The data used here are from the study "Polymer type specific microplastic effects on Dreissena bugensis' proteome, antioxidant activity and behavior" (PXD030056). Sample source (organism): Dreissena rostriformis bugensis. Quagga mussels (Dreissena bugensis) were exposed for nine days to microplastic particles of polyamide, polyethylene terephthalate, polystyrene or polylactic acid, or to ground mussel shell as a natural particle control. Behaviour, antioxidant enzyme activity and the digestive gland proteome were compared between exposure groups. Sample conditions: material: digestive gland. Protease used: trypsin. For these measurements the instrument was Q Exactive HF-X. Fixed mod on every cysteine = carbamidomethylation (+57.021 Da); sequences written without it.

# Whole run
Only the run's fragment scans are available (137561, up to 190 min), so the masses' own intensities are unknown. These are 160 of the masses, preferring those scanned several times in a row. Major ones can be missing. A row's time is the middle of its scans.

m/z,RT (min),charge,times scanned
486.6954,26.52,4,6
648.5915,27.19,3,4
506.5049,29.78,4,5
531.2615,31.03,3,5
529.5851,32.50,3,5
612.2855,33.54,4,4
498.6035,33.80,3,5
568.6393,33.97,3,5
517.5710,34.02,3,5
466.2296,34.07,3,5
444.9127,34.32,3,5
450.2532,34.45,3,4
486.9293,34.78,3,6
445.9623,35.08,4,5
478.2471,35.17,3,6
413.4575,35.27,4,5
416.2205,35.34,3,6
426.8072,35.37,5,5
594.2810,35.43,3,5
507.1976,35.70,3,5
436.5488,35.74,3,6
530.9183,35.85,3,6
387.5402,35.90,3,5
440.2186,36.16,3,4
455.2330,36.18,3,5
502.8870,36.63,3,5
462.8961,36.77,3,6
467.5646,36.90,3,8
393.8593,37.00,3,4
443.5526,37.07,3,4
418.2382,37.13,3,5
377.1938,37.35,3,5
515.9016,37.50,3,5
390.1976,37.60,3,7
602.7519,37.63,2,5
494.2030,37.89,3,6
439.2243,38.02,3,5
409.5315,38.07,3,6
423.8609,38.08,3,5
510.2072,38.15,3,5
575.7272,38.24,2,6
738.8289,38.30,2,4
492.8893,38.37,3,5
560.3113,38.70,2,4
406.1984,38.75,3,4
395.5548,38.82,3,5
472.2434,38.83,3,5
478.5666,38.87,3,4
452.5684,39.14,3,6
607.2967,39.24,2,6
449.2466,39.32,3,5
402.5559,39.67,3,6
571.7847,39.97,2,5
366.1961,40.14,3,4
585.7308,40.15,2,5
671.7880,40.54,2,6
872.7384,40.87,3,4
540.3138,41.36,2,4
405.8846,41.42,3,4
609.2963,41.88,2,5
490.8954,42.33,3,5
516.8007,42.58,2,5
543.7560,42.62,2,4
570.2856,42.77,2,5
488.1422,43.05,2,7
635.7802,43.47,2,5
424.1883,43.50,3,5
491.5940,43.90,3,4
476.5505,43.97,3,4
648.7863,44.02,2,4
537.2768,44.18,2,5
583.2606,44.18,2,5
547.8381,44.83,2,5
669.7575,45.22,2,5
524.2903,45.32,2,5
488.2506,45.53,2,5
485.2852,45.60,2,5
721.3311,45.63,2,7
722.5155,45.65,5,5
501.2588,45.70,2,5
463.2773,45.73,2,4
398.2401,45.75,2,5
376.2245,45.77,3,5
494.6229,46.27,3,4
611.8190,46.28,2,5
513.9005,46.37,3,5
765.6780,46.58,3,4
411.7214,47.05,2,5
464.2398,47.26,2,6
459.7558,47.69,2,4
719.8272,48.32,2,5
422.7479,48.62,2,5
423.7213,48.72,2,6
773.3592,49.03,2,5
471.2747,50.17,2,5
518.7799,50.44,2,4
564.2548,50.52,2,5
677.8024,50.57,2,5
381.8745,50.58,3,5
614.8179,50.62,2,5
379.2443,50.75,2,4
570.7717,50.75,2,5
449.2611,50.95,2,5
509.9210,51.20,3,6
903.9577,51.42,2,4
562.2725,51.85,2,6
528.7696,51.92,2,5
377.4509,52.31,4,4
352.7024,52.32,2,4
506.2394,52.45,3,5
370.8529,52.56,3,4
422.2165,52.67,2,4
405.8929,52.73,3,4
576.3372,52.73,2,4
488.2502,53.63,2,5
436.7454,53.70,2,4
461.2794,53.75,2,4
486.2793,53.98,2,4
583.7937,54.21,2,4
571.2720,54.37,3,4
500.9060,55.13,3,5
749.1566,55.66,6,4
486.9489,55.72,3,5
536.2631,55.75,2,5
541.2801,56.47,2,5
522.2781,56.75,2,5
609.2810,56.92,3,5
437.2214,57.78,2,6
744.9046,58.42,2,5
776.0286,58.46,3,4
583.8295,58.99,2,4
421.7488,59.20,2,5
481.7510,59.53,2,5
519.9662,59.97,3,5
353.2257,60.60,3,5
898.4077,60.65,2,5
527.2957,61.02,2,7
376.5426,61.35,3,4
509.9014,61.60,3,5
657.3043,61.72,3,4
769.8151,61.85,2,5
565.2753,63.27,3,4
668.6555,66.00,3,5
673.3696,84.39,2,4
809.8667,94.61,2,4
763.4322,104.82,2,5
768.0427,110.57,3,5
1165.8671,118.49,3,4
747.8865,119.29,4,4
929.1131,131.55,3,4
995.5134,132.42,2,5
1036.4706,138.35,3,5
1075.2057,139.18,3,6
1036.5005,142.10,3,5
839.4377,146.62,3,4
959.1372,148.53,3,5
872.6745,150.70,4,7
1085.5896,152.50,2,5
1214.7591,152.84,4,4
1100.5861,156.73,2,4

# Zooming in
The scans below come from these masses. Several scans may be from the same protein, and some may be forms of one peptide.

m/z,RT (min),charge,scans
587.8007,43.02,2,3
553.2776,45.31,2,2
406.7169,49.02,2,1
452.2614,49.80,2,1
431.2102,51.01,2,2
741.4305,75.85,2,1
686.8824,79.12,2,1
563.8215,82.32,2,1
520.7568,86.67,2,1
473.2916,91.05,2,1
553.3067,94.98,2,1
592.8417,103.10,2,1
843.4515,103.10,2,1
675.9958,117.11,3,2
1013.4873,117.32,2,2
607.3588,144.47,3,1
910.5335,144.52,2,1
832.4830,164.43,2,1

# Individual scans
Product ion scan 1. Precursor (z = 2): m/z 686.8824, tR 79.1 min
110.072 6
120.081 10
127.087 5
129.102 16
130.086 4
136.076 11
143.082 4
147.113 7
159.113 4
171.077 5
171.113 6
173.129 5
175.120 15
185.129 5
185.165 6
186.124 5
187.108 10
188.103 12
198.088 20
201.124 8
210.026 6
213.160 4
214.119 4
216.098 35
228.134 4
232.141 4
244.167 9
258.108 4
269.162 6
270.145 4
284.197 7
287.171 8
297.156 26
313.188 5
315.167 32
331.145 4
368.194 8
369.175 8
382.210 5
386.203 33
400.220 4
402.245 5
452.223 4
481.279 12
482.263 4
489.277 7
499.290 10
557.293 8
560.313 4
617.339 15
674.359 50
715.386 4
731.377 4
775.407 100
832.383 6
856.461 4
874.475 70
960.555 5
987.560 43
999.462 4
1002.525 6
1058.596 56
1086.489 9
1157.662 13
Rank 1: NTVALVTGGASGLGR [99%]
Source protein: 3-hydroxyacyl-CoA dehydrogenase type-2 (DPMN_000491, A0A9D4RRT7, Dreissena polymorpha)
Peaks accounted for: 171.113 int VA, 173.129 int TV-CO, 175.120 y1, 185.129 int AL, 185.165 int LV-CO, 188.103 a2, 198.088 b2-H2O, 201.124 int TV, 213.160 int LV, 216.098 b2, 228.134 int GLG, 232.141 y2, 284.197 int VAL, 287.171 a3, 297.156 b3-H2O, 315.167 b3, 368.194 b4-H2O, 369.175 b4-NH3, 386.203 b4, 402.245 y4, 481.279 b5-H2O, 482.263 b5-NH3, 489.277 y5, 499.290 b5, 560.313 y6, 617.339 y7, 674.359 y8, 775.407 y9, 856.461 y10-H2O, 874.475 y10, 987.560 y11, 1058.596 y12, 1157.662 y13

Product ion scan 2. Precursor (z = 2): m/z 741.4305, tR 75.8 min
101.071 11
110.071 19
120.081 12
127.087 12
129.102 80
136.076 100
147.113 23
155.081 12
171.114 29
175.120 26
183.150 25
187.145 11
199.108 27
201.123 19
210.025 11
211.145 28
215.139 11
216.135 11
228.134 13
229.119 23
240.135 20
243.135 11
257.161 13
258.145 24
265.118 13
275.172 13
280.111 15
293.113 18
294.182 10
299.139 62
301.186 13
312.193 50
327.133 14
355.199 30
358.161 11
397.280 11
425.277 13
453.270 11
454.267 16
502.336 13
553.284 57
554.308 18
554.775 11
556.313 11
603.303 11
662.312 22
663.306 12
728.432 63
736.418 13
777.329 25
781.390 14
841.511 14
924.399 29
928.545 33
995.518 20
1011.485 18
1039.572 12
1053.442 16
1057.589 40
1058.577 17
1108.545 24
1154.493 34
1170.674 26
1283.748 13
Rank 1: TPLLESLPEKVQK [99%]
Source protein: 3-hydroxyacyl-CoA dehydrogenase type-2 (DPMN_000491, A0A9D4RRT7, Dreissena polymorpha)
Peaks accounted for: 101.071 Imm-Q, 129.102 y1-H2O, 147.113 y1, 171.114 a2, 199.108 b2, 257.161 y2-H2O, 258.145 y2-NH3, 275.172 y2, 294.182 b3-H2O, 312.193 b3, 355.199 int PEK, 397.280 a4, 425.277 b4, 453.270 int PLLE, 454.267 int PEKV, 502.336 y4, 728.432 y6, 736.418 b7-H2O, 841.511 y7, 928.545 y8, 1039.572 y9-H2O, 1057.589 y9, 1170.674 y10, 1283.748 y11
Likely interfering peptide: YYTEFDMQNNR [z=2] - 175.120 y1, 327.133 b2, 777.329 y6, 924.399 y7, 1053.442 y8, 1154.493 y9

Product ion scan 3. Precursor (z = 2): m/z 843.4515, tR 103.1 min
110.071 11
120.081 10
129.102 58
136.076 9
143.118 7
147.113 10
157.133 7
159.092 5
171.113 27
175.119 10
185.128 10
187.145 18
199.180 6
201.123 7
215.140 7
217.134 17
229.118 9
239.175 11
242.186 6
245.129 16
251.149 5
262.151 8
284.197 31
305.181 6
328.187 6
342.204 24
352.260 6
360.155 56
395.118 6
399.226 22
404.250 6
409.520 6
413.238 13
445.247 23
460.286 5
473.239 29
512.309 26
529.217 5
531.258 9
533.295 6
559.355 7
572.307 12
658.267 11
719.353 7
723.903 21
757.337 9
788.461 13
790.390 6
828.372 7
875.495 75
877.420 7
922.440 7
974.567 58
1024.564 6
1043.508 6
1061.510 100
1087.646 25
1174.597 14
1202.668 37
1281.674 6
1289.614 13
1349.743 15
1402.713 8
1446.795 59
Rank 1: VAILDLPSSAGEEVASK [99%]
Source protein: 3-hydroxyacyl-CoA dehydrogenase type-2 (DPMN_000491, A0A9D4RRT7, Dreissena polymorpha)
Peaks accounted for: 129.102 y1-H2O, 143.118 a2, 147.113 y1, 171.113 b2, 284.197 b3, 305.181 y3, 342.204 int ILD, 404.250 y4, 413.238 int AILD, 512.309 b5, 531.258 y11^2, 533.295 y5, 719.353 y7, 790.390 y8, 877.420 y9, 1024.564 b11, 1043.508 y11-H2O, 1061.510 y11, 1174.597 y12, 1289.614 y13, 1402.713 y14

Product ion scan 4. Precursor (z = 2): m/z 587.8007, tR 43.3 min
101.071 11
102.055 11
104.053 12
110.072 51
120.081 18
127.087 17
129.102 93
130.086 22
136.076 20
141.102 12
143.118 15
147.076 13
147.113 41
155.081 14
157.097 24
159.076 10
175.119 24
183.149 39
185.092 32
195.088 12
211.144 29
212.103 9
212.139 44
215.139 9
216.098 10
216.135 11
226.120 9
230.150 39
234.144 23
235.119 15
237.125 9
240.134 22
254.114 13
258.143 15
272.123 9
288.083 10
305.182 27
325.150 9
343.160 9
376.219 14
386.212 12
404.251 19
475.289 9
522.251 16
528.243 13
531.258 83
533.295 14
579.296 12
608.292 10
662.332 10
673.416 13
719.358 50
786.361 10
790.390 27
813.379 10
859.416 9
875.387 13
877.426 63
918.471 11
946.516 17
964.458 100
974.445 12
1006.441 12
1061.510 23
Compared with scan 3, the neutral mass is about 511.30 Da lighter. Shared peaks include that scan's y3, y4, y5, y7, y8, y9, y11 and y11^2.
Rank 1: LPSSAGEEVASK [99%]
Source protein: 3-hydroxyacyl-CoA dehydrogenase type-2 (DPMN_000491, A0A9D4RRT7, Dreissena polymorpha)
Peaks accounted for: 102.055 Imm-E, 129.102 y1-H2O, 130.086 y1-NH3, 147.113 y1, 157.097 int PS-CO, 159.076 int SA, 183.149 a2, 185.092 int PS, 211.144 b2, 216.098 int SAG, 216.135 y2-H2O, 234.144 y2, 240.134 int VAS-H2O, 254.114 int PSS-H2O, 258.143 int VAS, 272.123 int PSS, 305.182 y3, 343.160 int PSSA, 404.251 y4, 522.251 y11-H2O^2, 531.258 y11^2, 533.295 y5, 662.332 y6, 719.358 y7, 790.390 y8, 859.416 y9-H2O, 877.426 y9, 964.458 y10, 1061.510 y11

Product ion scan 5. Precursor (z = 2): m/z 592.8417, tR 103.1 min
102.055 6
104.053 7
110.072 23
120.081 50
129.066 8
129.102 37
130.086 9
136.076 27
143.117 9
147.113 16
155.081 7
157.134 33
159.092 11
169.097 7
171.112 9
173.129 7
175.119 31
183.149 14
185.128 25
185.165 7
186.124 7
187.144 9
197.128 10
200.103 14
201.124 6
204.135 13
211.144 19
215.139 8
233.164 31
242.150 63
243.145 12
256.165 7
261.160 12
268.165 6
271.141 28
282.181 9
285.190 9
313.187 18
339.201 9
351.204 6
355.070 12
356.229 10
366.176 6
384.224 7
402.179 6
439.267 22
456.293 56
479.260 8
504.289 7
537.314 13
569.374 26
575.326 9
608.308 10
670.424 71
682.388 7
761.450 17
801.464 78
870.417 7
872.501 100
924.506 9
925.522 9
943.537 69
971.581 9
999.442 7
Rank 1: GAIAAMTLPLAR [99%]
Source protein: 3-hydroxyacyl-CoA dehydrogenase type-2 (DPMN_000491, A0A9D4RRT7, Dreissena polymorpha)
Peaks accounted for: 104.053 Imm-M, 129.066 b2, 157.134 int AI-CO, 175.119 y1, 183.149 int LP-CO, 185.128 int AI, 187.144 int TL-CO, 197.128 int TL-H2O, 211.144 int LP, 215.139 int TL, 242.150 b3, 256.165 int AIA, 282.181 int PLA, 285.190 a4, 313.187 b4, 356.229 a5, 384.224 b5, 439.267 y4-NH3, 456.293 y4, 569.374 y5, 670.424 y6, 801.464 y7, 872.501 y8, 925.522 y9-H2O, 943.537 y9

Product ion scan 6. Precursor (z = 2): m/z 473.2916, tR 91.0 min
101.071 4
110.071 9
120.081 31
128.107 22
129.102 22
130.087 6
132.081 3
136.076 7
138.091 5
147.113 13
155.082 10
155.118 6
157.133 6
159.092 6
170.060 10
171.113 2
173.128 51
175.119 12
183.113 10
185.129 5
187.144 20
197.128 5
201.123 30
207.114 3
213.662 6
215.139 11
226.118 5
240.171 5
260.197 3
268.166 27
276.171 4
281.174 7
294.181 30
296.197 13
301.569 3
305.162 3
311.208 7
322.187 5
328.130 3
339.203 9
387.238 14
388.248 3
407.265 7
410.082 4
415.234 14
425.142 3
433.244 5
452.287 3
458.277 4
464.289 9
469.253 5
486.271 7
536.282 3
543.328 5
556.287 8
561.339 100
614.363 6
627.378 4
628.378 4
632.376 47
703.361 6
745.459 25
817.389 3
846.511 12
Rank 1: VTIAPGLFK [99%]
Source protein: 3-hydroxyacyl-CoA dehydrogenase type-2 (DPMN_000491, A0A9D4RRT7, Dreissena polymorpha)
Peaks accounted for: 120.081 Imm-F, 129.102 y1-H2O, 130.087 y1-NH3, 147.113 y1, 155.082 int PG, 157.133 int IA-CO, 171.113 int GL, 173.128 a2, 183.113 b2-H2O, 185.129 int IA, 187.144 int TI-CO, 197.128 int TI-H2O, 201.123 b2, 215.139 int TI, 226.118 int APG, 268.166 int PGL, 276.171 y2-H2O, 281.174 y5^2, 294.181 y2, 296.197 b3-H2O, 339.203 int IAPG, 407.265 y3, 415.234 int PGLF, 464.289 y4, 561.339 y5, 632.376 y6, 745.459 y7, 846.511 y8

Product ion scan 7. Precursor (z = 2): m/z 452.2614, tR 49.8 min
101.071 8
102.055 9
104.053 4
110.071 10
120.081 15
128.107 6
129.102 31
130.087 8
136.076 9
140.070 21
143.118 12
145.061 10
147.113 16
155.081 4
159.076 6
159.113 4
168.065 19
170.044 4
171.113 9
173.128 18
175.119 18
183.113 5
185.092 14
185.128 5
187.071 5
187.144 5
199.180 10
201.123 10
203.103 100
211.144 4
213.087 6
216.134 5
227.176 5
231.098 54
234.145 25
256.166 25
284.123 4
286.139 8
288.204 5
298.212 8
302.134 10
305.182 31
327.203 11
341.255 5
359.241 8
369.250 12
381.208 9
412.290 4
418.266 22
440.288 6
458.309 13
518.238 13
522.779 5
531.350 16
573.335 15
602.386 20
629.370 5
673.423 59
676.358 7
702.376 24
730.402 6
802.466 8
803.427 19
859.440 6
Rank 1: TEAALLASK [99%]
Source protein: Uncharacterized protein (DPMN_174090, A0A9D4IG45, Dreissena polymorpha)
Peaks accounted for: 102.055 Imm-E, 129.102 y1-H2O, 130.087 y1-NH3, 147.113 y1, 159.076 int AS, 185.128 int AL, 199.180 int LL-CO, 201.123 y4-NH3^2, 203.103 a2, 213.087 b2-H2O, 216.134 y2-H2O, 227.176 int LL, 231.098 b2, 234.145 y2, 256.166 int AAL, 284.123 b3-H2O, 298.212 int ALL, 302.134 b3, 305.182 y3, 369.250 int AALL, 418.266 y4, 531.350 y5, 602.386 y6, 673.423 y7, 802.466 y8

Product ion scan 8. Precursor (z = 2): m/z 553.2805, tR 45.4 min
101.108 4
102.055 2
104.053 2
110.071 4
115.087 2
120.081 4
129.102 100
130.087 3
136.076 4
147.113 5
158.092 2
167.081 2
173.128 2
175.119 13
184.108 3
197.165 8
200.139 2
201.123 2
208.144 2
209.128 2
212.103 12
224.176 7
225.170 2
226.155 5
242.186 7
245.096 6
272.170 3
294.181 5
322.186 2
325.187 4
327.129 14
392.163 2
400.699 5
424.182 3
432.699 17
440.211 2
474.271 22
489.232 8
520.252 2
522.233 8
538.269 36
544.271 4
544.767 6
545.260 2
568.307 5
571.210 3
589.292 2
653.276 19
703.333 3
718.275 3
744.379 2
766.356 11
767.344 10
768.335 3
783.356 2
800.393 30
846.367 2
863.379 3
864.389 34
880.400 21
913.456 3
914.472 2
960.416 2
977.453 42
Rank 1: KPNIMSMER [99%]
Source protein: Uncharacterized protein (DPMN_174090, A0A9D4IG45, Dreissena polymorpha)
Peaks accounted for: 101.108 a1, 102.055 Imm-E, 104.053 Imm-M, 158.092 y1-NH3, 175.119 y1, 208.144 b2-H2O, 209.128 b2-NH3, 226.155 b2, 322.186 b3-H2O, 325.187 int PNI, 489.232 y8^2, 522.233 y4, 544.271 prec-H2O^2, 544.767 prec-NH3^2, 653.276 y5, 766.356 y6, 863.379 y7-NH3, 880.400 y7, 977.453 y8

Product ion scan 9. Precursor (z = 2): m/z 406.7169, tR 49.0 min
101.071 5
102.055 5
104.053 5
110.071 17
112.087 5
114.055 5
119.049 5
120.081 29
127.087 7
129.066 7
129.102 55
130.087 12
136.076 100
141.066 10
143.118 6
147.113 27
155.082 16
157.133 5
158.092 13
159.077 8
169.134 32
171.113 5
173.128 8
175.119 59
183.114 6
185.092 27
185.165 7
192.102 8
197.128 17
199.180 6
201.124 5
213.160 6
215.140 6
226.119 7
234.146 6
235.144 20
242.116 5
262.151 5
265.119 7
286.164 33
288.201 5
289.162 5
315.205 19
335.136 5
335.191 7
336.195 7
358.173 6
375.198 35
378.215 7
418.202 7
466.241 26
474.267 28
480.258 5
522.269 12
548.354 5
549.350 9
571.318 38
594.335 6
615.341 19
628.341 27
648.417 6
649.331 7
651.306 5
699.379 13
Rank 1: (ac)-AAGPVAER [99%]
Source protein: Splicing factor 3B subunit 4 (DPMN_129221, A0A9D4H2C2, Dreissena polymorpha)
Peaks accounted for: 102.055 Imm-E, 112.087 Imm-R-NH3, 114.055 b1, 158.092 y1-NH3, 175.119 y1, 185.092 b2, 226.119 int AGP, 242.116 b3, 286.164 y5^2, 358.173 y3-NH3, 375.198 y3, 474.267 y4, 571.318 y5, 628.341 y6, 699.379 y7

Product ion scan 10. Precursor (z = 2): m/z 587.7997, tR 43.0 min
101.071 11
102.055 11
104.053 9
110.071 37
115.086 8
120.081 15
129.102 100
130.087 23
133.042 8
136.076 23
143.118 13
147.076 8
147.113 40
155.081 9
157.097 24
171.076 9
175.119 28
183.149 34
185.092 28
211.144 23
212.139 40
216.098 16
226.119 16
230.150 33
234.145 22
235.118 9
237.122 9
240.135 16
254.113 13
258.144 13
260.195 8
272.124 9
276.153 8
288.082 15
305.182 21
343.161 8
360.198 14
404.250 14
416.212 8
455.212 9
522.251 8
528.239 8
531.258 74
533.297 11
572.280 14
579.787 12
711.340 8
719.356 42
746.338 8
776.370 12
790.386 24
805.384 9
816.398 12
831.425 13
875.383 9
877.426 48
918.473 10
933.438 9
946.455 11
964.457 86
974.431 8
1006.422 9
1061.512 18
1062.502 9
The same precursor as scan 4 and at about the same time. The peaks in common include scan 4's y4, y5, y7, y8, y9, y10, y11 and y11^2.
Rank 1: LPSSAGEEVASK [99%]
Source protein: 3-hydroxyacyl-CoA dehydrogenase type-2 (DPMN_000491, A0A9D4RRT7, Dreissena polymorpha)
Peaks accounted for: 102.055 Imm-E, 129.102 y1-H2O, 130.087 y1-NH3, 147.113 y1, 157.097 int PS-CO, 183.149 a2, 185.092 int PS, 211.144 b2, 216.098 int SAG, 234.145 y2, 240.135 int VAS-H2O, 254.113 int PSS-H2O, 258.144 int VAS, 272.124 int PSS, 305.182 y3, 343.161 int PSSA, 404.250 y4, 522.251 y11-H2O^2, 531.258 y11^2, 533.297 y5, 719.356 y7, 790.386 y8, 877.426 y9, 946.455 y10-H2O, 964.457 y10, 1061.512 y11

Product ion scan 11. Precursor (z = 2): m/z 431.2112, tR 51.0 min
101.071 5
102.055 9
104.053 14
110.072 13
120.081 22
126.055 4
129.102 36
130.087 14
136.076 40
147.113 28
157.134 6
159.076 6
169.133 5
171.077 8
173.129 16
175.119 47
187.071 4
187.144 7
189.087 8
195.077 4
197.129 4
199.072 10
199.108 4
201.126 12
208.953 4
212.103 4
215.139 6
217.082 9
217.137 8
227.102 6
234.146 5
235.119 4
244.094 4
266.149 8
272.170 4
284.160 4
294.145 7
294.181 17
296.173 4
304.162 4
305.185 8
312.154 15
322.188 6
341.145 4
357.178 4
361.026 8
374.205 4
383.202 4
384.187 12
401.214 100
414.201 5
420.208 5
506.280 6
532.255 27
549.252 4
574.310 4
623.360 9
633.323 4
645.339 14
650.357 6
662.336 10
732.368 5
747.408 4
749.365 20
Rank 1: ESLMPER [99%]
Source protein: Uncharacterized protein (DPMN_174090, A0A9D4IG45, Dreissena polymorpha)
Peaks accounted for: 102.055 a1, 104.053 Imm-M, 175.119 y1, 189.087 a2, 199.072 b2-H2O, 217.082 b2, 304.162 y2, 312.154 b3-H2O, 383.202 y3-H2O, 384.187 y3-NH3, 401.214 y3, 532.255 y4, 645.339 y5, 732.368 y6

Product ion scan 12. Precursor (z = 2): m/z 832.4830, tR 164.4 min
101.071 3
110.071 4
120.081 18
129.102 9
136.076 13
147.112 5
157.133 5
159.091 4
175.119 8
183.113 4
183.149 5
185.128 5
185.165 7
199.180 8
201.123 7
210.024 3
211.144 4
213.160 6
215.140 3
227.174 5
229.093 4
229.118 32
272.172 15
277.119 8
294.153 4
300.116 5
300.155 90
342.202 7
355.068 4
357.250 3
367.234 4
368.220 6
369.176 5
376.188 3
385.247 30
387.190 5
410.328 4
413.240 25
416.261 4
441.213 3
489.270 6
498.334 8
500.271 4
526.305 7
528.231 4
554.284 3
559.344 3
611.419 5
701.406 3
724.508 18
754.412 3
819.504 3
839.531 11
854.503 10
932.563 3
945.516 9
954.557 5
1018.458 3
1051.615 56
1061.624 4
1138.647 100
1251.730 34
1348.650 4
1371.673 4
Rank 1: LDALISPDDLLILPR [99%]
Source protein: Uncharacterized protein (DPMN_174090, A0A9D4IG45, Dreissena polymorpha)
Peaks accounted for: 157.133 int AL-CO, 175.119 y1, 183.149 int LP-CO, 185.128 int AL, 199.180 int LI-CO, 201.123 a2, 211.144 int LP, 227.174 int LI, 229.118 b2, 272.172 y2, 300.116 int SPD, 300.155 b3, 342.202 int DLL, 385.247 a4, 413.240 b4, 498.334 y4, 526.305 y9^2, 554.284 int PDDLL, 611.419 y5, 724.508 y6, 839.531 y7, 954.557 y8, 1051.615 y9, 1138.647 y10, 1251.730 y11

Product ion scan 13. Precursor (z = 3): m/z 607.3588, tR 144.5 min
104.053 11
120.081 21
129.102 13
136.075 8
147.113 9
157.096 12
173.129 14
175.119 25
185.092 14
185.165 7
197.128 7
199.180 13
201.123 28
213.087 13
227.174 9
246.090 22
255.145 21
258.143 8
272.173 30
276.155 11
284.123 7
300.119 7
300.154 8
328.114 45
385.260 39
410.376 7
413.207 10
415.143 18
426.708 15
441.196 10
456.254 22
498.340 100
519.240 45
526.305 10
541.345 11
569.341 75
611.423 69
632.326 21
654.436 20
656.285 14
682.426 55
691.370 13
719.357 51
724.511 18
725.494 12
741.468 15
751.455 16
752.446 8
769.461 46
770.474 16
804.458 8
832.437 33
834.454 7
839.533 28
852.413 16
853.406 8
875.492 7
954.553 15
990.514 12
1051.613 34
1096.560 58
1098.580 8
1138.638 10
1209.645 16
Relative to scan 12, this peptide measures about 156.10 Da heavier. Recurring here: scan 12's y4, y5, y6, y7, y8, y9, y9^2 and y10. Shifted by that mass: that scan's b3 to 456.254 (b4 here), b4 to 569.341 (b5 here).
Rank 1: RLDALISPDDLLILPR [99%]
Source protein: Uncharacterized protein (DPMN_174090, A0A9D4IG45, Dreissena polymorpha)
Peaks accounted for: 157.096 int SP-CO, 173.129 int IS-CO, 175.119 y1, 185.092 int SP, 199.180 int LI-CO, 201.123 int IS, 213.087 int PD, 227.174 int LI, 255.145 y2-NH3, 272.173 y2, 300.119 int SPD, 300.154 int LDA, 328.114 int PDD, 385.260 y3, 415.143 int SPDD, 441.196 int PDDL, 456.254 b4, 498.340 y4, 526.305 y9^2, 541.345 a5, 569.341 b5, 611.423 y5, 682.426 b6, 724.511 y6, 751.455 b7-H2O, 769.461 b7, 839.533 y7, 954.553 y8, 1051.613 y9, 1096.560 b10, 1138.638 y10, 1209.645 b11

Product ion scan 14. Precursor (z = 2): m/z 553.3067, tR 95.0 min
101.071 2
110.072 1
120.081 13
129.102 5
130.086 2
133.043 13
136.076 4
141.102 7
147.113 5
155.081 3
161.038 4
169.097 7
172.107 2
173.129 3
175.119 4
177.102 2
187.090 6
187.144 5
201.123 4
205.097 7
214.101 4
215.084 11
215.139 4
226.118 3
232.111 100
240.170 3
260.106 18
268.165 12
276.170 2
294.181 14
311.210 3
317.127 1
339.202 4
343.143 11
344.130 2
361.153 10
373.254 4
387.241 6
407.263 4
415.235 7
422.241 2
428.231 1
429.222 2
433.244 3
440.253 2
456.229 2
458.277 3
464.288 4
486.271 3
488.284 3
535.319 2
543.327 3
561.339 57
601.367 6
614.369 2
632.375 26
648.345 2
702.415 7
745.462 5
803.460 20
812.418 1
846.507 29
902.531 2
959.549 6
Relative to scan 6, the neutral mass is about 160.03 Da heavier. Shared peaks include that scan's y1, y2, y3, y4, y5, y6, y7 and y8. Moved by the same mass: scan 6's b2 to 361.153 (b3 here).
Rank 1: CVTIAPGLFK [99%]
Source protein: 3-hydroxyacyl-CoA dehydrogenase type-2 (DPMN_000491, A0A9D4RRT7, Dreissena polymorpha)
Peaks accounted for: 120.081 Imm-F, 129.102 y1-H2O, 130.086 y1-NH3, 133.043 a1, 141.102 int AP-CO, 147.113 y1, 155.081 int PG, 169.097 int AP, 173.129 int VT-CO, 187.144 int TI-CO, 201.123 int VT, 215.139 int TI, 226.118 int APG, 232.111 a2, 260.106 b2, 268.165 int PGL, 276.170 y2-H2O, 294.181 y2, 339.202 int IAPG, 343.143 b3-H2O, 361.153 b3, 407.263 y3, 415.235 int PGLF, 456.229 b4-H2O, 464.288 y4, 561.339 y5, 632.375 y6, 745.462 y7, 846.507 y8

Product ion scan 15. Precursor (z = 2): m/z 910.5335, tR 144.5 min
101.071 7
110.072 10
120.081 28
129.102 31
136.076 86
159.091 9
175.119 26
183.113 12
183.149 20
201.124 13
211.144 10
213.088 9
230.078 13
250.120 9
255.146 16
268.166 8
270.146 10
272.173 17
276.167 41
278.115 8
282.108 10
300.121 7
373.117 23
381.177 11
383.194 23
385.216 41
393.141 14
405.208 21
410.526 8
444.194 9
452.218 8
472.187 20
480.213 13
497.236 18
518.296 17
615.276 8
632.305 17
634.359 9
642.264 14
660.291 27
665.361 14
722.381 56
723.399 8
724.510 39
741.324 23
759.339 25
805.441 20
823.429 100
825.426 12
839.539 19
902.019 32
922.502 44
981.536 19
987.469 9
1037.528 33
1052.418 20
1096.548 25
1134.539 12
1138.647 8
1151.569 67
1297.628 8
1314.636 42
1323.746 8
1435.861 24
The same neutral mass as scan 13, in a different charge state and at about the same time. Recurring here: scan 13's b10, y1, y2, y6, y7 and y10.
Rank 1: RLDALISPDDLLILPR [90%]
Source protein: Uncharacterized protein (DPMN_174090, A0A9D4IG45, Dreissena polymorpha)
Peaks accounted for: 175.119 y1, 255.146 y2-NH3, 272.173 y2, 385.216 b3, 724.510 y6, 839.539 y7, 902.019 prec-NH3^2, 981.536 b9, 1096.548 b10, 1138.647 y10, 1435.861 y13

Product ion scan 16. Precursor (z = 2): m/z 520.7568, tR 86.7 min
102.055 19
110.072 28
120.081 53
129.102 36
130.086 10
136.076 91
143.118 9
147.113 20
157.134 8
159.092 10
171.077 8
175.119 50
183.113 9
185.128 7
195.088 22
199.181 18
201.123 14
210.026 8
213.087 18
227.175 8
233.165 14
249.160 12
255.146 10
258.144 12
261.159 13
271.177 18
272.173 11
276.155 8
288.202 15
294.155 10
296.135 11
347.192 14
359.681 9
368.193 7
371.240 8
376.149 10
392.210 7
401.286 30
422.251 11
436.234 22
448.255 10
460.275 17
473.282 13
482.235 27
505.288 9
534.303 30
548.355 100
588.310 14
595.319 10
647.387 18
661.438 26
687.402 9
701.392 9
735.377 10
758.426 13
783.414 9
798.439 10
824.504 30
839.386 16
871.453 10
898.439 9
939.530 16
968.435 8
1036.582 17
Rank 1: DDYLYVPR [90%]
Source protein: Uncharacterized protein (DPMN_174090, A0A9D4IG45, Dreissena polymorpha)
Peaks accounted for: 136.076 Imm-Y, 175.119 y1, 255.146 y2-NH3, 272.173 y2, 371.240 y3, 534.303 y4, 647.387 y5

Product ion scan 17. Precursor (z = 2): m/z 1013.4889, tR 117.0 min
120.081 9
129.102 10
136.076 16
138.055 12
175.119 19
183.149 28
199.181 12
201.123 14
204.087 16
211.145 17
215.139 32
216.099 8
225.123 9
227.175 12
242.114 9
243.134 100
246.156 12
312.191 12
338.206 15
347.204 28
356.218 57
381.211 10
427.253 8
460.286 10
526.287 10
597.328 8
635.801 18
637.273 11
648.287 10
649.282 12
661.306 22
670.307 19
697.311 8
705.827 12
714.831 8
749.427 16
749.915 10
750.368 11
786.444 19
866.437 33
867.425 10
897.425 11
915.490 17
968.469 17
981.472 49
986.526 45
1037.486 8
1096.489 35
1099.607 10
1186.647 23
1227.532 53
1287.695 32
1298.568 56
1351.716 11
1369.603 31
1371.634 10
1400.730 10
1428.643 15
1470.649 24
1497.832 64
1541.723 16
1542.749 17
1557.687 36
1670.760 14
Rank 1: no reliable match

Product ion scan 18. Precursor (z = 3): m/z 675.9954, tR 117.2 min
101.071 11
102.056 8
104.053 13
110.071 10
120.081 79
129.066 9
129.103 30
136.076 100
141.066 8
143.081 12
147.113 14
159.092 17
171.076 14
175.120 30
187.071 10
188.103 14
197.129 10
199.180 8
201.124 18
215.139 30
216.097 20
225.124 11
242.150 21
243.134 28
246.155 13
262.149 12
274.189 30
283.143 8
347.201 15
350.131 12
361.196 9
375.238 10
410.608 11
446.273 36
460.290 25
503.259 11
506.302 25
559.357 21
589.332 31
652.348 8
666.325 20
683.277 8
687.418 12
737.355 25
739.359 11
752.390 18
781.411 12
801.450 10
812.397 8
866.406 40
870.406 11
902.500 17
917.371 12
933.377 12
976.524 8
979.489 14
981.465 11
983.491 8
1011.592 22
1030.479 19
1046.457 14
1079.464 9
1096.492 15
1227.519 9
Rank 1: no peptide assigned

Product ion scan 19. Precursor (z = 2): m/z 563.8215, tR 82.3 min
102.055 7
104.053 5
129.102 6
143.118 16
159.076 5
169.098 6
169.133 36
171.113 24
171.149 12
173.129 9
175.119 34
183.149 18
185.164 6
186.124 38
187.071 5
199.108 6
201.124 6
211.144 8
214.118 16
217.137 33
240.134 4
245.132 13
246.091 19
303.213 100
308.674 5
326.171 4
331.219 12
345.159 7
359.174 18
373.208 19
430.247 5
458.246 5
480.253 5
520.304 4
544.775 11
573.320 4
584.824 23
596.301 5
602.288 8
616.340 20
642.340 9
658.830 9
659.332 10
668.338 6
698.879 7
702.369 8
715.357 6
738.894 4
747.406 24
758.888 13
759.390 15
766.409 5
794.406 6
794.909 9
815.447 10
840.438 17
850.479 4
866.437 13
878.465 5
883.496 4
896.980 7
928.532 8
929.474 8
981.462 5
Against scan 2, this peptide measures about 355.22 Da lighter. The peaks in common include that scan's b2. Shifted by that mass: scan 2's y6 to 373.208 (y3 here), y8 to 573.320 (y5 here), y9 to 702.369 (y6 here), y10 to 815.447 (y7 here), y11 to 928.532 (y8 here).
Rank 1: TPLLESLPEK [90%]
Source protein: 3-hydroxyacyl-CoA dehydrogenase type-2 (DPMN_000491, A0A9D4RRT7, Dreissena polymorpha)
Peaks accounted for: 102.055 Imm-E, 129.102 y1-H2O, 171.113 a2, 199.108 b2, 373.208 y3, 573.320 y5, 702.369 y6, 815.447 y7, 928.532 y8

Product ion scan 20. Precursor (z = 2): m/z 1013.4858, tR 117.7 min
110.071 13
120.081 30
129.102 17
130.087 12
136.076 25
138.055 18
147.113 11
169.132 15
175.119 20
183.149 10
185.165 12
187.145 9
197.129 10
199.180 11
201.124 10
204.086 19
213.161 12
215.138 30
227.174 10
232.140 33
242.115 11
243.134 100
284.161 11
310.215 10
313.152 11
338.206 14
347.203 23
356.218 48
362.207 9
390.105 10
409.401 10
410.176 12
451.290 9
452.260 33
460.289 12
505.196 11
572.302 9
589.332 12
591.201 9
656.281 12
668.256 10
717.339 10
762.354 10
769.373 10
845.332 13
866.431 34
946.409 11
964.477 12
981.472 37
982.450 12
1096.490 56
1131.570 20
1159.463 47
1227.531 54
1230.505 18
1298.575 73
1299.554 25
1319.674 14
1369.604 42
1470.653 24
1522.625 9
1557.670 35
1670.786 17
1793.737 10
Rank 1: no confident match

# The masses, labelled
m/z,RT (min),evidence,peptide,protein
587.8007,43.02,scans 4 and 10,LPSSAGEEVASK,3-hydroxyacyl-CoA dehydrogenase type-2 (A0A9D4RRT7)
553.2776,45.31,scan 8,KPNIMSMER,Uncharacterized protein (A0A9D4IG45)
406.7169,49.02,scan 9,(ac)-AAGPVAER,Splicing factor 3B subunit 4 (A0A9D4H2C2)
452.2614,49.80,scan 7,TEAALLASK,Uncharacterized protein (A0A9D4IG45)
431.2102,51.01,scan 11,ESLMPER,Uncharacterized protein (A0A9D4IG45)
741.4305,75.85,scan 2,TPLLESLPEKVQK,3-hydroxyacyl-CoA dehydrogenase type-2 (A0A9D4RRT7)
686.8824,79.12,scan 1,NTVALVTGGASGLGR,3-hydroxyacyl-CoA dehydrogenase type-2 (A0A9D4RRT7)
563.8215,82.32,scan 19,TPLLESLPEK,3-hydroxyacyl-CoA dehydrogenase type-2 (A0A9D4RRT7)
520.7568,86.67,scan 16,DDYLYVPR,Uncharacterized protein (A0A9D4IG45)
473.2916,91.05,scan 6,VTIAPGLFK,3-hydroxyacyl-CoA dehydrogenase type-2 (A0A9D4RRT7)
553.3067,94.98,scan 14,CVTIAPGLFK,3-hydroxyacyl-CoA dehydrogenase type-2 (A0A9D4RRT7)
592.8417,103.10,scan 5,GAIAAMTLPLAR,3-hydroxyacyl-CoA dehydrogenase type-2 (A0A9D4RRT7)
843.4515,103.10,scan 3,VAILDLPSSAGEEVASK,3-hydroxyacyl-CoA dehydrogenase type-2 (A0A9D4RRT7)
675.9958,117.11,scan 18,not assigned,-
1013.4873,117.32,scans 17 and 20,not assigned,-
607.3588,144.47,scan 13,RLDALISPDDLLILPR,Uncharacterized protein (A0A9D4IG45)
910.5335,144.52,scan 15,RLDALISPDDLLILPR,Uncharacterized protein (A0A9D4IG45)
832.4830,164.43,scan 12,LDALISPDDLLILPR,Uncharacterized protein (A0A9D4IG45)

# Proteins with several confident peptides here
- Scans 1, 2, 3, 4, 5, 6, 10, 14 and 19: 8 peptides of 3-hydroxyacyl-CoA dehydrogenase type-2 (DPMN_000491, A0A9D4RRT7, Dreissena polymorpha). These scans cover residues 9-23, 36-52, 177-188 and 197-219 of its 265 residues.
- Scans 7, 8, 11, 12, 13, 15 and 16: 6 peptides of Uncharacterized protein (DPMN_174090, A0A9D4IG45, Dreissena polymorpha). These scans cover residues 34-41, 132-140, 142-148 and 211-235 of its 308 residues.